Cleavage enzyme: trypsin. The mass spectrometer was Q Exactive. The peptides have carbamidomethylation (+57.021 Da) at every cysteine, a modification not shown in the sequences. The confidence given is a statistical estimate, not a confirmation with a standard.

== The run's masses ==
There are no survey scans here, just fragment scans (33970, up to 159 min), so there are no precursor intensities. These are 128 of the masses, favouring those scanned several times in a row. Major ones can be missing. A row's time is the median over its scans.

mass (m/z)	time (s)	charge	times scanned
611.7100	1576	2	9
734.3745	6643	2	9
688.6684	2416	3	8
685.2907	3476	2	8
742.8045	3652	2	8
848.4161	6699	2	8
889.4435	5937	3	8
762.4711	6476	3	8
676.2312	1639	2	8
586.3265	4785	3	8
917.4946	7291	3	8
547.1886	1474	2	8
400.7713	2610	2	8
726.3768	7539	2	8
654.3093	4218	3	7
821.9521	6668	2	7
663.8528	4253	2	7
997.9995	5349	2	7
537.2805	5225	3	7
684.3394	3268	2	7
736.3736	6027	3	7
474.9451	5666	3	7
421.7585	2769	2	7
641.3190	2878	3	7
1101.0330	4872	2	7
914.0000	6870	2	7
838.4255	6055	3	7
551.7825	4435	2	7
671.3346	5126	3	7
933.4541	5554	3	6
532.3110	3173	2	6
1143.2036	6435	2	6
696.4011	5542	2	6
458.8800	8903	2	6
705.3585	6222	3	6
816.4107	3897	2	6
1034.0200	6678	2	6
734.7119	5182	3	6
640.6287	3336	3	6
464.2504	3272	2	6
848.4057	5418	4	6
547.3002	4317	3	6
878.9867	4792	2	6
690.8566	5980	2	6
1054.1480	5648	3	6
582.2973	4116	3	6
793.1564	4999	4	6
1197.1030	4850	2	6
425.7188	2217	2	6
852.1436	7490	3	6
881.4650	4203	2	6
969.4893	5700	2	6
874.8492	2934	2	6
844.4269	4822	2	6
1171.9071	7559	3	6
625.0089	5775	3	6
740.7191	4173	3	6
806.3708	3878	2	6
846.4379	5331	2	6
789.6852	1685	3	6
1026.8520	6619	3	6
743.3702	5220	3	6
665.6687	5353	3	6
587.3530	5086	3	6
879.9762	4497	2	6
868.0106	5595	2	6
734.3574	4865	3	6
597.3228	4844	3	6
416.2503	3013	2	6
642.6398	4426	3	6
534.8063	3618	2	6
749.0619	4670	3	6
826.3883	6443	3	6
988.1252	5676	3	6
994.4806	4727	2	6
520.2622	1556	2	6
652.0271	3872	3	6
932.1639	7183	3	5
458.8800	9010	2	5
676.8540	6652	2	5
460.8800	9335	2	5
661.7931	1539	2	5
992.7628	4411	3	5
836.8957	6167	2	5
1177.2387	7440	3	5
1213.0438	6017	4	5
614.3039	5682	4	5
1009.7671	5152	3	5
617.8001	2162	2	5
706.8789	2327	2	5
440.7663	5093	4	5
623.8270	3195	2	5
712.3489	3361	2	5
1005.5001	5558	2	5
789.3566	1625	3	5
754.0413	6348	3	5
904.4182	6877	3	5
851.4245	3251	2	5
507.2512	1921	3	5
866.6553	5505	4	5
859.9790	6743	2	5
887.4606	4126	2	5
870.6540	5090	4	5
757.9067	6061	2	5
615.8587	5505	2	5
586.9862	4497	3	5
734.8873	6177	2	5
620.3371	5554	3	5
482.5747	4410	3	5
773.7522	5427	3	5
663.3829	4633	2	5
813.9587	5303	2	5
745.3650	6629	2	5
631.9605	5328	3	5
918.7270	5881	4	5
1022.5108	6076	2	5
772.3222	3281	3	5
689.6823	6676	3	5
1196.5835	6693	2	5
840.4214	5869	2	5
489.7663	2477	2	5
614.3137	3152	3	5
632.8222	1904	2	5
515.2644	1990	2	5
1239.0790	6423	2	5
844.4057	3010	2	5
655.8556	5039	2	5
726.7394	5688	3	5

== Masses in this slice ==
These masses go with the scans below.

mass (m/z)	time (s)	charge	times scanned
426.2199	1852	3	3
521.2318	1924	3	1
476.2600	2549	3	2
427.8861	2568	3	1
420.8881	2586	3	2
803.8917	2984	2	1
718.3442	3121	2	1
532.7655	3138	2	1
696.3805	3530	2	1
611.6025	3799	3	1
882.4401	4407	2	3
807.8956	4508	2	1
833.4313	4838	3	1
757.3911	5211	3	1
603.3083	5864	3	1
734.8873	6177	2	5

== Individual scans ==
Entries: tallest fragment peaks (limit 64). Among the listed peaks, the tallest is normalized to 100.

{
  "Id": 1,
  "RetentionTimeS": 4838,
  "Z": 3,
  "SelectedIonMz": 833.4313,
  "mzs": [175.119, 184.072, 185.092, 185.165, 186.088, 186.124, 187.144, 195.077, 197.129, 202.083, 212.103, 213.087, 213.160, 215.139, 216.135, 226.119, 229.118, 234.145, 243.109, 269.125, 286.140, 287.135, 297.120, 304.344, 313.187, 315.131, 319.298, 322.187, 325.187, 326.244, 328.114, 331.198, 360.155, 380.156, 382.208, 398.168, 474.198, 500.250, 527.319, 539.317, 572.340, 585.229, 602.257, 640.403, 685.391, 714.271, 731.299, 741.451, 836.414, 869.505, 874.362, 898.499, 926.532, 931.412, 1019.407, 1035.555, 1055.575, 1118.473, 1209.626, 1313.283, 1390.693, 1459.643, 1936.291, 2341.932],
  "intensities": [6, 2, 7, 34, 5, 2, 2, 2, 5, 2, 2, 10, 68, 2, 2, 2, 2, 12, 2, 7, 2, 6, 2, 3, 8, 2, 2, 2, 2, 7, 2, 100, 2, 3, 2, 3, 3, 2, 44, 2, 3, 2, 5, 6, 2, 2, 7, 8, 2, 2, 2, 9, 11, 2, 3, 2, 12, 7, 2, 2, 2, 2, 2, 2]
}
Fragment ions: 234.145 y2 +SK, 331.198 y3 +P, 527.319 y5 +PV, 640.403 y6 +L, 741.451 y7 +T, 869.505 y8 +Q, 926.532 y9 +G, 1055.575 y10 +E, 213.160 b2 +LV, 326.244 b3 +I, 685.391 b6 +PDF, 216.135 y2-H2O, 313.187 y3-H2O, 185.165 a2, 184.072 internal SN-H2O, 185.092 internal PS, 186.088 internal GQ, 187.144 internal TL-CO, 197.129 internal PV, 202.083 internal SN, 213.087 internal PD, 215.139 internal TL, 229.118 internal VE, 243.109 internal NQ, 269.125 internal GQT-H2O, 286.140 internal VEG, 287.135 internal GQT, 297.120 internal EGQ-H2O, 315.131 internal EGQ, 360.155 internal PDF, 474.198 internal PDFN, 602.257 internal PDFNQ, 731.299 internal PDFNQE
Candidates:
1) LVIPDFNQESSNVEGQTLPVPSK | 99%

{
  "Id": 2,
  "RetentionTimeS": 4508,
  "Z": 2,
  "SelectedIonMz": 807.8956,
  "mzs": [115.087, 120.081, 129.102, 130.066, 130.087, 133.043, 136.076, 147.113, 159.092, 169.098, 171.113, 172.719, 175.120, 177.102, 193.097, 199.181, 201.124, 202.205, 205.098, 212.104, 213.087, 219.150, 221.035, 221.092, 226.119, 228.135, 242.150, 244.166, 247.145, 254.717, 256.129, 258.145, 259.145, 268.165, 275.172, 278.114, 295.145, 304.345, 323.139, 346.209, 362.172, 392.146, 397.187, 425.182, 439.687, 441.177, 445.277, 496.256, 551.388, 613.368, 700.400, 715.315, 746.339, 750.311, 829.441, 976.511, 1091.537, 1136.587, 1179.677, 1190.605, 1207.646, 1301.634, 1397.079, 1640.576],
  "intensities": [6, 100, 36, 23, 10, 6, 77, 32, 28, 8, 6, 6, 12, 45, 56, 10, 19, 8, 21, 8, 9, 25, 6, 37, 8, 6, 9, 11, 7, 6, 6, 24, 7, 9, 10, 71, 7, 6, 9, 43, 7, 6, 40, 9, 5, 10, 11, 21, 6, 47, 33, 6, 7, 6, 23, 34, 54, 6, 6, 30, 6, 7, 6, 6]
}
Fragment ions: 147.113 y1 +K, 275.172 y2 +Q, 346.209 y3 +A, 445.277 y4 +V, 613.368 y6 +PA, 700.400 y7 +S, 829.441 y8 +E, 976.511 y9 +F, 1091.537 y10 +D, 1190.605 y11 +V, 221.092 b2 +GY, 278.114 b3 +G, 425.182 b4 +F, 129.102 y1-H2O, 130.087 y1-NH3, 258.145 y2-NH3, 193.097 a2, 397.187 a4, 169.098 internal PA, 171.113 internal AV, 177.102 internal GF-CO, 205.098 internal GF, 219.150 internal FV-CO, 242.150 internal AVA, 247.145 internal FV, 256.129 internal SPA, 268.165 internal PAV, 362.172 internal FVD, 392.146 internal DFE, 120.081 F immonium, 136.076 Y immonium
Candidates:
1) GYGFVDFESPAVAQK | 99%

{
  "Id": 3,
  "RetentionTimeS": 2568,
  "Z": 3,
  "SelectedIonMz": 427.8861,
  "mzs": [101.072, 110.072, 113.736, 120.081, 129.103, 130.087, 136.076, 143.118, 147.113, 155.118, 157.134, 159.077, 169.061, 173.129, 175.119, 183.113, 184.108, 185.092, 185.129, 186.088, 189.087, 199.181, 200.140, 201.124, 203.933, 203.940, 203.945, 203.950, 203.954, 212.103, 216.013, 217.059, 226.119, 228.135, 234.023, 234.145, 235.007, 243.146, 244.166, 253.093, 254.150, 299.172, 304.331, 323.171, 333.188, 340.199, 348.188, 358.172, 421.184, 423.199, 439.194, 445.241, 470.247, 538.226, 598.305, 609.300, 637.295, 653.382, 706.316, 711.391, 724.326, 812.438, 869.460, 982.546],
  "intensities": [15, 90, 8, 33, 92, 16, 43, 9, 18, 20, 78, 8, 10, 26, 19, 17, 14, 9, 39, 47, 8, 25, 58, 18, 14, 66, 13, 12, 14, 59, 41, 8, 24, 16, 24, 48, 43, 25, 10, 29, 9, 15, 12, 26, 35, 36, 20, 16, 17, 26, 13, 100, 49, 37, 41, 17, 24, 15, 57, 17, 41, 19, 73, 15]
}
Fragment ions: 234.145 y2 +KS, 348.188 y3 +N, 445.241 y4 +P, 423.199 b4, 212.103 b4²⁺, 538.226 b5 +D, 637.295 b6 +V, 724.326 b7 +S, 706.316 b7-H2O, 609.300 a6, 340.199 internal PNK, 439.194 internal HDVS, 110.072 H immonium
Candidates:
1) DGIHDVSIPNKS | 99%
Another precursor seems to contribute: IANLGTLQHASR, 3+, precursor 427.57. Ions: 175.119 y1, 185.129 b2, 299.172 b3, 333.188 y3, 470.247 y4, 598.305 y5, 711.391 y6, 812.438 y7, 869.460 y8, 982.546 y9

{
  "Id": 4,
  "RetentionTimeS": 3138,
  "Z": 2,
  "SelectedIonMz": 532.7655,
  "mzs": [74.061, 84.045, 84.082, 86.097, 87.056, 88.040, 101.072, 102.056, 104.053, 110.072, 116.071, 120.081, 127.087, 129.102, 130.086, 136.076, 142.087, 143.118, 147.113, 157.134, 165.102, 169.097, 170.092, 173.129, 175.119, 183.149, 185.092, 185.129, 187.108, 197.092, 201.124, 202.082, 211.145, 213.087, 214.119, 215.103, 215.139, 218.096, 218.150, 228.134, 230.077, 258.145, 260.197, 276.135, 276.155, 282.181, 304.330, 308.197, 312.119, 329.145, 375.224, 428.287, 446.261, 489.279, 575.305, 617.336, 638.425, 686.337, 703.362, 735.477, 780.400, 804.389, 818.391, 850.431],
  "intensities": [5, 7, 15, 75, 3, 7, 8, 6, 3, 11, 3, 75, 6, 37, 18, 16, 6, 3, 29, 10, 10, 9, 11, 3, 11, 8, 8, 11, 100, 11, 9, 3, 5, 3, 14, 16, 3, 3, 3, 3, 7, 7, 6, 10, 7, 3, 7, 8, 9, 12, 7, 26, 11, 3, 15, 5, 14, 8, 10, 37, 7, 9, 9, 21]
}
Fragment ions: no assignments
Candidates: no reliable match

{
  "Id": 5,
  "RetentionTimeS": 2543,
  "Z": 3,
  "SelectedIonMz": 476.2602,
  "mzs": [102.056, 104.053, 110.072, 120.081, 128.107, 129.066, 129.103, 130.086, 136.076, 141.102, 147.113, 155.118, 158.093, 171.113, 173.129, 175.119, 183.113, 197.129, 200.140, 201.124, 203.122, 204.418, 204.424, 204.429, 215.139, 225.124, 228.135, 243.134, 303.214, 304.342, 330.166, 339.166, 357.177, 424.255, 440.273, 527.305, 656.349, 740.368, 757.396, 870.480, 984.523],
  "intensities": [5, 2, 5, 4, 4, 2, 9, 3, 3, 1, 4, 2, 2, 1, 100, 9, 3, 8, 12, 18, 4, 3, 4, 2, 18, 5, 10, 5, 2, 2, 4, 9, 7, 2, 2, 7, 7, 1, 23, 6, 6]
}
Fragment ions: 175.119 y1 +R, 303.214 y2 +K, 440.273 y3 +H, 527.305 y4 +S, 656.349 y5 +E, 757.396 y6 +T, 870.480 y7 +I, 984.523 y8 +N, 201.124 b2 +SL, 330.166 b3 +E, 158.093 y1-NH3, 740.368 y6-NH3, 183.113 b2-H2O, 173.129 a2, 197.129 internal IT-H2O, 200.140 internal IN-CO, 215.139 internal IT, 225.124 internal LE-H2O, 228.135 internal IN, 243.134 internal LE, 339.166 internal EIN-H2O, 357.177 internal EIN, 102.056 E immonium, 110.072 H immonium
Candidates:
1) SLEINITESHKR | 99%

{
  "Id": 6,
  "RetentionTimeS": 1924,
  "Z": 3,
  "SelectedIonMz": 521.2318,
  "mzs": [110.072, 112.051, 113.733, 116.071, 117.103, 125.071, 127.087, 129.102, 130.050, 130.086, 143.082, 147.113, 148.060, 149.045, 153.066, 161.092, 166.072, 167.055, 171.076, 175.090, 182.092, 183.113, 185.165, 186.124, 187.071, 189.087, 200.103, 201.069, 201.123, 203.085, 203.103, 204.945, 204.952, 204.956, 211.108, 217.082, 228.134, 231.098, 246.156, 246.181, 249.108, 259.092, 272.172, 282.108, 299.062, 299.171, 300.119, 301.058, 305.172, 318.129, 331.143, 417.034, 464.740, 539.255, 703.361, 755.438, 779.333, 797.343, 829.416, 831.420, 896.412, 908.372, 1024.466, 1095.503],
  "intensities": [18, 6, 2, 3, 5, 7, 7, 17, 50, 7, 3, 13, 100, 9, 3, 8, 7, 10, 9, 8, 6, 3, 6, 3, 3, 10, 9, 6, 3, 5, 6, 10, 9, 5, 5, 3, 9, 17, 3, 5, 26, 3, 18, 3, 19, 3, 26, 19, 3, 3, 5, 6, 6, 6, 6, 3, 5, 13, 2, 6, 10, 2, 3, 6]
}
Fragment ions: 148.060 y1 +E, 249.108 y2 +T, 186.124 b2 +GK, 539.255 b5 +HTD, 797.343 b7 +EE, 896.412 b8 +V, 1024.466 b9 +Q, 1095.503 b10 +A, 130.050 y1-H2O, 231.098 y2-H2O, 318.129 y3-H2O, 305.172 b3-H2O, 779.333 b7-H2O, 161.092 internal ST-CO, 171.076 internal ST-H2O, 175.090 internal AM-CO, 189.087 internal ST, 200.103 internal QA, 203.085 internal AM, 217.082 internal TD, 228.134 internal VQ, 259.092 internal EE, 299.171 internal VQA, 331.143 internal QAM, 110.072 H immonium
Candidates:
1) GKHTDEEVQAMSTE | 99%

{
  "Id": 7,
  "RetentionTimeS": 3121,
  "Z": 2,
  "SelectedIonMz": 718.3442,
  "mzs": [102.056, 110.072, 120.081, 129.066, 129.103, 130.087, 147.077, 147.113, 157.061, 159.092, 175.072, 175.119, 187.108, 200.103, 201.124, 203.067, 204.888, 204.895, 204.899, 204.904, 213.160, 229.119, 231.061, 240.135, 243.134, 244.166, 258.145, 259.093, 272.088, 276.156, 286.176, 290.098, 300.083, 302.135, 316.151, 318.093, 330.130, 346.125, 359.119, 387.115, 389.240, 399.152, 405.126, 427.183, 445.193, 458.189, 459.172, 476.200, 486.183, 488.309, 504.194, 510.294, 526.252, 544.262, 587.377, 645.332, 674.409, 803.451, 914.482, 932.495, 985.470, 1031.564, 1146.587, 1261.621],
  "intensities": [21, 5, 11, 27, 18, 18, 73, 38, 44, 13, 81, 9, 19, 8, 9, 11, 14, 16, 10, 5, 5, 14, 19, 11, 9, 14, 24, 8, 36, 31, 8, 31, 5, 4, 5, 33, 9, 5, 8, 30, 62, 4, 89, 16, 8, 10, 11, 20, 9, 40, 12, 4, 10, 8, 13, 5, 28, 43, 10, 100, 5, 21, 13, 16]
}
Fragment ions: 147.113 y1 +K, 276.156 y2 +E, 389.240 y3 +L, 488.309 y4 +V, 587.377 y5 +V, 674.409 y6 +S, 803.451 y7 +E, 932.495 y8 +E, 1031.564 y9 +V, 1146.587 y10 +D, 1261.621 y11 +D, 175.072 b2 +SS, 290.098 b3 +D, 405.126 b4 +D, 504.194 b5 +V, 129.103 y1-H2O, 130.087 y1-NH3, 258.145 y2-H2O, 914.482 y8-H2O, 157.061 b2-H2O, 272.088 b3-H2O, 387.115 b4-H2O, 486.183 b5-H2O, 147.077 a2, 476.200 a5, 187.108 internal SV, 201.124 internal VE-CO, 203.067 internal SD, 213.160 internal VL, 229.119 internal VE, 231.061 internal DD, 243.134 internal LE, 259.093 internal EE, 286.176 internal SVV, 300.083 internal SDD-H2O, 316.151 internal ESV, 318.093 internal SDD, 330.130 internal DDV, 346.125 internal EES, 445.193 internal VEES, 459.172 internal DDVE, 102.056 E immonium
Candidates:
1) SSDDVEESVVLEK | 99%

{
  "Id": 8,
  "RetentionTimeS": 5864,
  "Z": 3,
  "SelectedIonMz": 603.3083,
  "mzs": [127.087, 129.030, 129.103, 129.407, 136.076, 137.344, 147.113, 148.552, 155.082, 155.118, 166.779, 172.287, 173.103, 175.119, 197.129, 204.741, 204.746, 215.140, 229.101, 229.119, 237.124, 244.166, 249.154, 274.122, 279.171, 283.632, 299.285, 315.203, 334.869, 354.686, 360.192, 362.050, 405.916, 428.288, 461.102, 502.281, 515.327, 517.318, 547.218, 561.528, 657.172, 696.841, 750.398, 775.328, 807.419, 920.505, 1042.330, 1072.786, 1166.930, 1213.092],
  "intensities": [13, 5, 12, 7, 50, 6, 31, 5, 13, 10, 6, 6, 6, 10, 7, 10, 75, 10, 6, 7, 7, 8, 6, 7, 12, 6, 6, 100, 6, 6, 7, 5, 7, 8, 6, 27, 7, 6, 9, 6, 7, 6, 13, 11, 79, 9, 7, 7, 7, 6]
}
Fragment ions: 175.119 y1 +R, 502.281 y4 +PMV, 750.398 y6 +FT, 807.419 y7 +G, 920.505 y8 +I, 274.122 b2 +IC, 547.218 b5 +DSA, 775.328 b7 +LD
Candidates:
1) ICDSALDLIGFTPMVR | 99%

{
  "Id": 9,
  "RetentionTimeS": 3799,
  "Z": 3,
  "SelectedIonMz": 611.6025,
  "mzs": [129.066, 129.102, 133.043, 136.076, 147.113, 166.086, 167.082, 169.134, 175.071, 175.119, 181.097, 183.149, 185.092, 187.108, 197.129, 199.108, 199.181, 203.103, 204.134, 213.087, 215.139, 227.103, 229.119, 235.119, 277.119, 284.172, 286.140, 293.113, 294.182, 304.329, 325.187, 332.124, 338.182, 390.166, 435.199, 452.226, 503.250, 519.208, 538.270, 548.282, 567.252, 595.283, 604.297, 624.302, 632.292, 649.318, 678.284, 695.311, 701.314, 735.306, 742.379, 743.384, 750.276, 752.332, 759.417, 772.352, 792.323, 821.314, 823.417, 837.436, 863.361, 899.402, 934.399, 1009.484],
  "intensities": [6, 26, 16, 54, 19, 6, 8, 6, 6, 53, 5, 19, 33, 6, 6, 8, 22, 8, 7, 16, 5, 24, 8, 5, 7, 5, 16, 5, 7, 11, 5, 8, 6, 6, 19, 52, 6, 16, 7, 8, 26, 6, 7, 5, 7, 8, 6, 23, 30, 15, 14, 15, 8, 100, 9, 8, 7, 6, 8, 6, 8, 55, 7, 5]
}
Fragment ions: 175.119 y1 +R, 338.182 y2 +Y, 452.226 y3 +N, 567.252 y4 +D, 695.311 y5 +Q, 752.332 y6 +G, 899.402 y7 +F, 503.250 b4, 632.292 b5 +E, 792.323 b6 +C, 863.361 b7 +A, 934.399 b8 +A, 435.199 y3-NH3, 678.284 y5-NH3, 735.306 y6-NH3, 183.149 a2, 604.297 a5, 199.108 internal PE-CO, 227.103 internal PE, 293.113 internal EY, 390.166 internal PEY, 519.208 internal PEYE, 750.276 internal PEYECA, 133.043 C(cam) immonium, 136.076 Y immonium
Candidates:
1) LPEYECAAFGQDNYR | 99%

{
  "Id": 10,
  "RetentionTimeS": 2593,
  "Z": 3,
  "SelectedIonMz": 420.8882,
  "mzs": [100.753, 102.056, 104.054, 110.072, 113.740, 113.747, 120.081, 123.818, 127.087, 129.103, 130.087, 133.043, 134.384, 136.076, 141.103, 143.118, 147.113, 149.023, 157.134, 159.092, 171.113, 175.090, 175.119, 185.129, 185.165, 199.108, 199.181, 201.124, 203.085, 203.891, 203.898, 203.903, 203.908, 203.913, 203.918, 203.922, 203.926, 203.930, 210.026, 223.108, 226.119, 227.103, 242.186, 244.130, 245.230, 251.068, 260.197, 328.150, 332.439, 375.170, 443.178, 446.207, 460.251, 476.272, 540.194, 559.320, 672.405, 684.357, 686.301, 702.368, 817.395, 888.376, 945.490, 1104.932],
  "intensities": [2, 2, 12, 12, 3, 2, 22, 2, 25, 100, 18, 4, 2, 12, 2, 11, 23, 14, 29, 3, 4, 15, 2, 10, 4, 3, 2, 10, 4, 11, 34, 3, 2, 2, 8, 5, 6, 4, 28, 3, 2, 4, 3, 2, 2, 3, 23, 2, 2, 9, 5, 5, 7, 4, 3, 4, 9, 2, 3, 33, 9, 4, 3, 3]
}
Fragment ions: 147.113 y1 +K, 260.197 y2 +L, 476.272 y4 +TD, 702.368 y6 +PE, 817.395 y7 +D, 945.490 y8 +K, 185.129 b2 +IA, 129.103 y1-H2O, 130.087 y1-NH3, 242.186 y2-H2O, 684.357 y6-H2O, 157.134 a2, 328.150 internal PET, 375.170 internal MKD, 443.178 internal DPET, 446.207 internal AMKD, 102.056 E immonium, 104.054 M immonium
Candidates:
1) IAMKDPETDLK | 99%

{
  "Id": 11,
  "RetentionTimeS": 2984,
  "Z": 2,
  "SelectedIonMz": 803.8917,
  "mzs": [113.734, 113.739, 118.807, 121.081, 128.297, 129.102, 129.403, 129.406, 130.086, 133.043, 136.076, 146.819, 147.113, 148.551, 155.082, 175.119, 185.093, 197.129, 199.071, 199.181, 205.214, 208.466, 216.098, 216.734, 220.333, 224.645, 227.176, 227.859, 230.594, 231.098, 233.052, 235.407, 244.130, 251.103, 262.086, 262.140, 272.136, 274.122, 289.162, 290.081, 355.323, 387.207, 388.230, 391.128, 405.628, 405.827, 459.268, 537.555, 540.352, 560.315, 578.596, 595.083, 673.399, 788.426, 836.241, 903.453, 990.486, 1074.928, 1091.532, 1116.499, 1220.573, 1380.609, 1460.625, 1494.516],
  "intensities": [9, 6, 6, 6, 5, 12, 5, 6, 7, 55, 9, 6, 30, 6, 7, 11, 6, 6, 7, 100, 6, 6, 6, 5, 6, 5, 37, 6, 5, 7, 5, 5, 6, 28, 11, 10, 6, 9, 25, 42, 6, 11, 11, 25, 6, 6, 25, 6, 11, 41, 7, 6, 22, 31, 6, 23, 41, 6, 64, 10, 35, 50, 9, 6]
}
Fragment ions: 175.119 y1 +R, 289.162 y2 +N, 388.230 y3 +V, 459.268 y4 +A, 560.315 y5 +T, 673.399 y6 +I, 788.426 y7 +D, 903.453 y8 +D, 990.486 y9 +S, 1091.532 y10 +T, 1220.573 y11 +E, 1380.609 y12 +C, 227.176 b2 +II, 387.207 b3 +C, 272.136 y2-NH3, 199.181 a2, 231.098 internal ET, 262.086 internal CE-CO, 274.122 internal IC, 290.081 internal CE, 391.128 internal CET, 133.043 C(cam) immonium
Candidates:
1) IICETSDDITAVNR | 99%

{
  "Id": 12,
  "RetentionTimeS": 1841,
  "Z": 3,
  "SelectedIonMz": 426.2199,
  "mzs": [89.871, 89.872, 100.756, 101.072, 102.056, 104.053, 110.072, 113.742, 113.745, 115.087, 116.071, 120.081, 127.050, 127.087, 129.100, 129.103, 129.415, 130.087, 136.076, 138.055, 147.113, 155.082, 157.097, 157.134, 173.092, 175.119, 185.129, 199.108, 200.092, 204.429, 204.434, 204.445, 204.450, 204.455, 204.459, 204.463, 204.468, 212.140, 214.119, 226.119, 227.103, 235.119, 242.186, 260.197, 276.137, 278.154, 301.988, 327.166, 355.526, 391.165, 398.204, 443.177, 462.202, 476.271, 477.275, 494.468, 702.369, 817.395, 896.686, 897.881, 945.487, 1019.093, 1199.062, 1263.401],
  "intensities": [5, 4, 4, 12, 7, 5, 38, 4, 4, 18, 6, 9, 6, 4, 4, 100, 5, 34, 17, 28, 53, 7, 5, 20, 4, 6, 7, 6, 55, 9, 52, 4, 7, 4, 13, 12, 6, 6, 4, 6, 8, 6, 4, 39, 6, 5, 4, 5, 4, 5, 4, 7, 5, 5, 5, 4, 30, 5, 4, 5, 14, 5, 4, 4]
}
Relative to scan 10, this peptide measures about 16.00 Da heavier. Shared peaks include scan 10's b2, y1, y2, y4, y6, y7 and y8.
Fragment ions: 147.113 y1 +K, 260.197 y2 +L, 476.271 y4 +TD, 702.369 y6 +PE, 817.395 y7 +D, 945.487 y8 +K, 185.129 b2 +IA, 129.103 y1-H2O, 130.087 y1-NH3, 242.186 y2-H2O, 157.134 a2, 391.165 internal M[Oxidation]KD, 443.177 internal DPET, 462.202 internal AM[Oxidation]KD, 102.056 E immonium, 104.053 M immonium
Candidates:
1) IAM[Oxidation]KDPETDLK | 99%

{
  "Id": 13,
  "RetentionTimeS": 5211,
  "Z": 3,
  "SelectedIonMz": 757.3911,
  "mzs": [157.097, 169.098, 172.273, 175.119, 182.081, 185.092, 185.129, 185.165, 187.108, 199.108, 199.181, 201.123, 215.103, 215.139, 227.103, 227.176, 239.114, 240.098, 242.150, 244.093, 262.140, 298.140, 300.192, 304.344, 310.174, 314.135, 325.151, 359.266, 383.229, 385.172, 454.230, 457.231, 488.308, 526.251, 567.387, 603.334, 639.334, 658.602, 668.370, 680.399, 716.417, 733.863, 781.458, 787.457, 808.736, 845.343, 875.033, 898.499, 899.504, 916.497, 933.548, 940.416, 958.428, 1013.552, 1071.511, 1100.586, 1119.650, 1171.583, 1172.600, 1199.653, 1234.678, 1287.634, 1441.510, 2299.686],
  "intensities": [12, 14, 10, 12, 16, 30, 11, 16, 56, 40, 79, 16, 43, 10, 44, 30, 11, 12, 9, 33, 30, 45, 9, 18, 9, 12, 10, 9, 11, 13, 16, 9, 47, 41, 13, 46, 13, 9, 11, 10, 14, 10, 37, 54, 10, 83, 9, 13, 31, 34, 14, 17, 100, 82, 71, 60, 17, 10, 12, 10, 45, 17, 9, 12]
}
Fragment ions: 262.140 y2 +DK, 488.308 y4 +LL, 603.334 y5 +D, 716.417 y6 +I, 787.457 y7 +A, 916.497 y8 +E, 1013.552 y9 +P, 1100.586 y10 +S, 1199.653 y11 +V, 845.343 b7, 958.428 b8 +L, 1071.511 b9 +L, 940.416 b8-H2O, 157.097 internal SP-CO, 169.098 internal VS-H2O, 185.092 internal SP, 185.129 internal AI, 187.108 internal VS, 199.108 internal PE-CO, 199.181 internal LL-CO, 227.103 internal PE, 227.176 internal LL, 239.114 internal TH, 244.093 internal EN, 298.140 internal PEA, 300.192 internal LVS, 314.135 internal SPE, 385.172 internal SPEA, 457.231 internal DLLD, 526.251 internal PEAID, 639.334 internal PEAIDL
Candidates:
1) FTHSENELLVSPEAIDLLDK | 99%

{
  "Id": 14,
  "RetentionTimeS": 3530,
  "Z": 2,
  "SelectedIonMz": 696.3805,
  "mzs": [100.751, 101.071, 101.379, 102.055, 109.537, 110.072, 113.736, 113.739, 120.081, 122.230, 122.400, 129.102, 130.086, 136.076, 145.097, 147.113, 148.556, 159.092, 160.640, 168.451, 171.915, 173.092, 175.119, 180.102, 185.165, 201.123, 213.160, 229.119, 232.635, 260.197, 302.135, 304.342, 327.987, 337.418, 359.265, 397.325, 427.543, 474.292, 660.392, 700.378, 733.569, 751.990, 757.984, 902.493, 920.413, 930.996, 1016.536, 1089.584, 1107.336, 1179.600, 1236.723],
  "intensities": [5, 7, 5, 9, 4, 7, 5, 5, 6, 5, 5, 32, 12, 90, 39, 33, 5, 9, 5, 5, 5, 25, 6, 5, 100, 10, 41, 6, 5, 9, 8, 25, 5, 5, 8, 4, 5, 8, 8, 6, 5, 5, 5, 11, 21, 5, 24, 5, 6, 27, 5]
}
Fragment ions: 147.113 y1 +K, 260.197 y2 +L, 359.265 y3 +V, 474.292 y4 +D, 660.392 y6 +SV, 902.493 y8 +NQ, 1016.536 y9 +N, 1179.600 y10 +Y, 213.160 b2 +VL, 129.102 y1-H2O, 130.086 y1-NH3, 185.165 a2, 302.135 internal SVD, 101.071 Q immonium, 136.076 Y immonium
Candidates:
1) VLYNNQSVDVLK | 99%

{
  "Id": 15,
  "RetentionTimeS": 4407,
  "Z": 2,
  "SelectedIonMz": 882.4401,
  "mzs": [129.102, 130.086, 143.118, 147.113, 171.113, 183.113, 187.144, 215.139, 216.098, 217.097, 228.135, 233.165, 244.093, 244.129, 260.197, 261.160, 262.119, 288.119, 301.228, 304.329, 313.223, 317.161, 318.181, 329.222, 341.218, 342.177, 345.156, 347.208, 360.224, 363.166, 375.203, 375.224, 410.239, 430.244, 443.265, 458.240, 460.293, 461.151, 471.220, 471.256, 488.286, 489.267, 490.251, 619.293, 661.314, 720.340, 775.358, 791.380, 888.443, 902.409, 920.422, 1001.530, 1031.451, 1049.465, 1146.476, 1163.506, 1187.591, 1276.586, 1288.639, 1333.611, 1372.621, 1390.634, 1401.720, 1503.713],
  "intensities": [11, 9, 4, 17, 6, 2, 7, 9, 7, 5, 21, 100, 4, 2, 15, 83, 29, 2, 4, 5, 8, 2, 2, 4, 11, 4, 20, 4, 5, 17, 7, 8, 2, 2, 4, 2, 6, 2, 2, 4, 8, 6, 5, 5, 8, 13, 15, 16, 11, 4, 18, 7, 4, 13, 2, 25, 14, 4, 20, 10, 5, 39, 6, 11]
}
Fragment ions: 147.113 y1 +K, 260.197 y2 +I, 375.224 y3 +D, 490.251 y4 +D, 619.293 y5 +E, 720.340 y6 +T, 791.380 y7 +A, 920.422 y8 +E, 1049.465 y9 +E, 1163.506 y10 +N, 1276.586 y11 +L, 1333.611 y12 +G, 1390.634 y13 +G, 1503.713 y14 +I, 261.160 b2 +LF, 488.286 b5 +IGG, 129.102 y1-H2O, 130.086 y1-NH3, 902.409 y8-H2O, 1031.451 y9-H2O, 1146.476 y10-NH3, 1372.621 b13-NH3, 233.165 a2, 460.293 a5, 143.118 internal IG-CO, 171.113 internal IG, 216.098 internal NE-CO, 228.135 internal LN, 244.093 internal NE, 318.181 internal FIG, 341.218 internal IGGL, 342.177 internal GGLN, 375.203 internal FIGG, 461.151 internal TEDD
Candidates:
1) LFIGGLNEEATEDDIK | 99%

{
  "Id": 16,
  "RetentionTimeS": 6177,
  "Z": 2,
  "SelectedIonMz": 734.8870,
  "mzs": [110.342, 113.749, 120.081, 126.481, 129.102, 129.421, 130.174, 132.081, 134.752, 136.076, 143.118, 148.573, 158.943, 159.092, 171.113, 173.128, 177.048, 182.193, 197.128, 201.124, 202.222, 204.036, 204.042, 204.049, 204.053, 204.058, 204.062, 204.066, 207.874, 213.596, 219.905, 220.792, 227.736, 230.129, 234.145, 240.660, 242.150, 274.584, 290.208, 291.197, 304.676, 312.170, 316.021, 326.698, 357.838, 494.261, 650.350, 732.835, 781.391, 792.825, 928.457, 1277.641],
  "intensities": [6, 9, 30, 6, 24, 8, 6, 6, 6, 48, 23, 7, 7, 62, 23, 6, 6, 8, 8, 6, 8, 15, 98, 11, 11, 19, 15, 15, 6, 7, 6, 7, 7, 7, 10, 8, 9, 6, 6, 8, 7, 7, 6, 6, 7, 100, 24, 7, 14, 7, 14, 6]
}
Fragment ions: 234.145 y2 +SK, 494.261 y4 +PY, 650.350 y6 +GV, 781.391 y7 +M, 928.457 y8 +F, 171.113 b2 +GL, 242.150 b3 +A, 129.102 y1-H2O, 143.118 a2, 197.128 internal VP, 120.081 F immonium, 136.076 Y immonium, 159.092 W immonium
Candidates:
1) GLAWLFMGVPYSK | 99%

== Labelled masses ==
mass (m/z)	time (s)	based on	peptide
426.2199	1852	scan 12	IAM[Oxidation]KDPETDLK
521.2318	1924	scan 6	GKHTDEEVQAMSTE
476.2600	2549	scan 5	SLEINITESHKR
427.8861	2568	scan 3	DGIHDVSIPNKS
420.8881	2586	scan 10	IAMKDPETDLK
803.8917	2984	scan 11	IICETSDDITAVNR
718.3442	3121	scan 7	SSDDVEESVVLEK
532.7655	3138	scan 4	no label
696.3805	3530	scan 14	VLYNNQSVDVLK
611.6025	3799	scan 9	LPEYECAAFGQDNYR
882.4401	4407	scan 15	LFIGGLNEEATEDDIK
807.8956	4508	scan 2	GYGFVDFESPAVAQK
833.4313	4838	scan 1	LVIPDFNQESSNVEGQTLPVPSK
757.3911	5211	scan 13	FTHSENELLVSPEAIDLLDK
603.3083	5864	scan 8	ICDSALDLIGFTPMVR
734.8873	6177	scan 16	GLAWLFMGVPYSK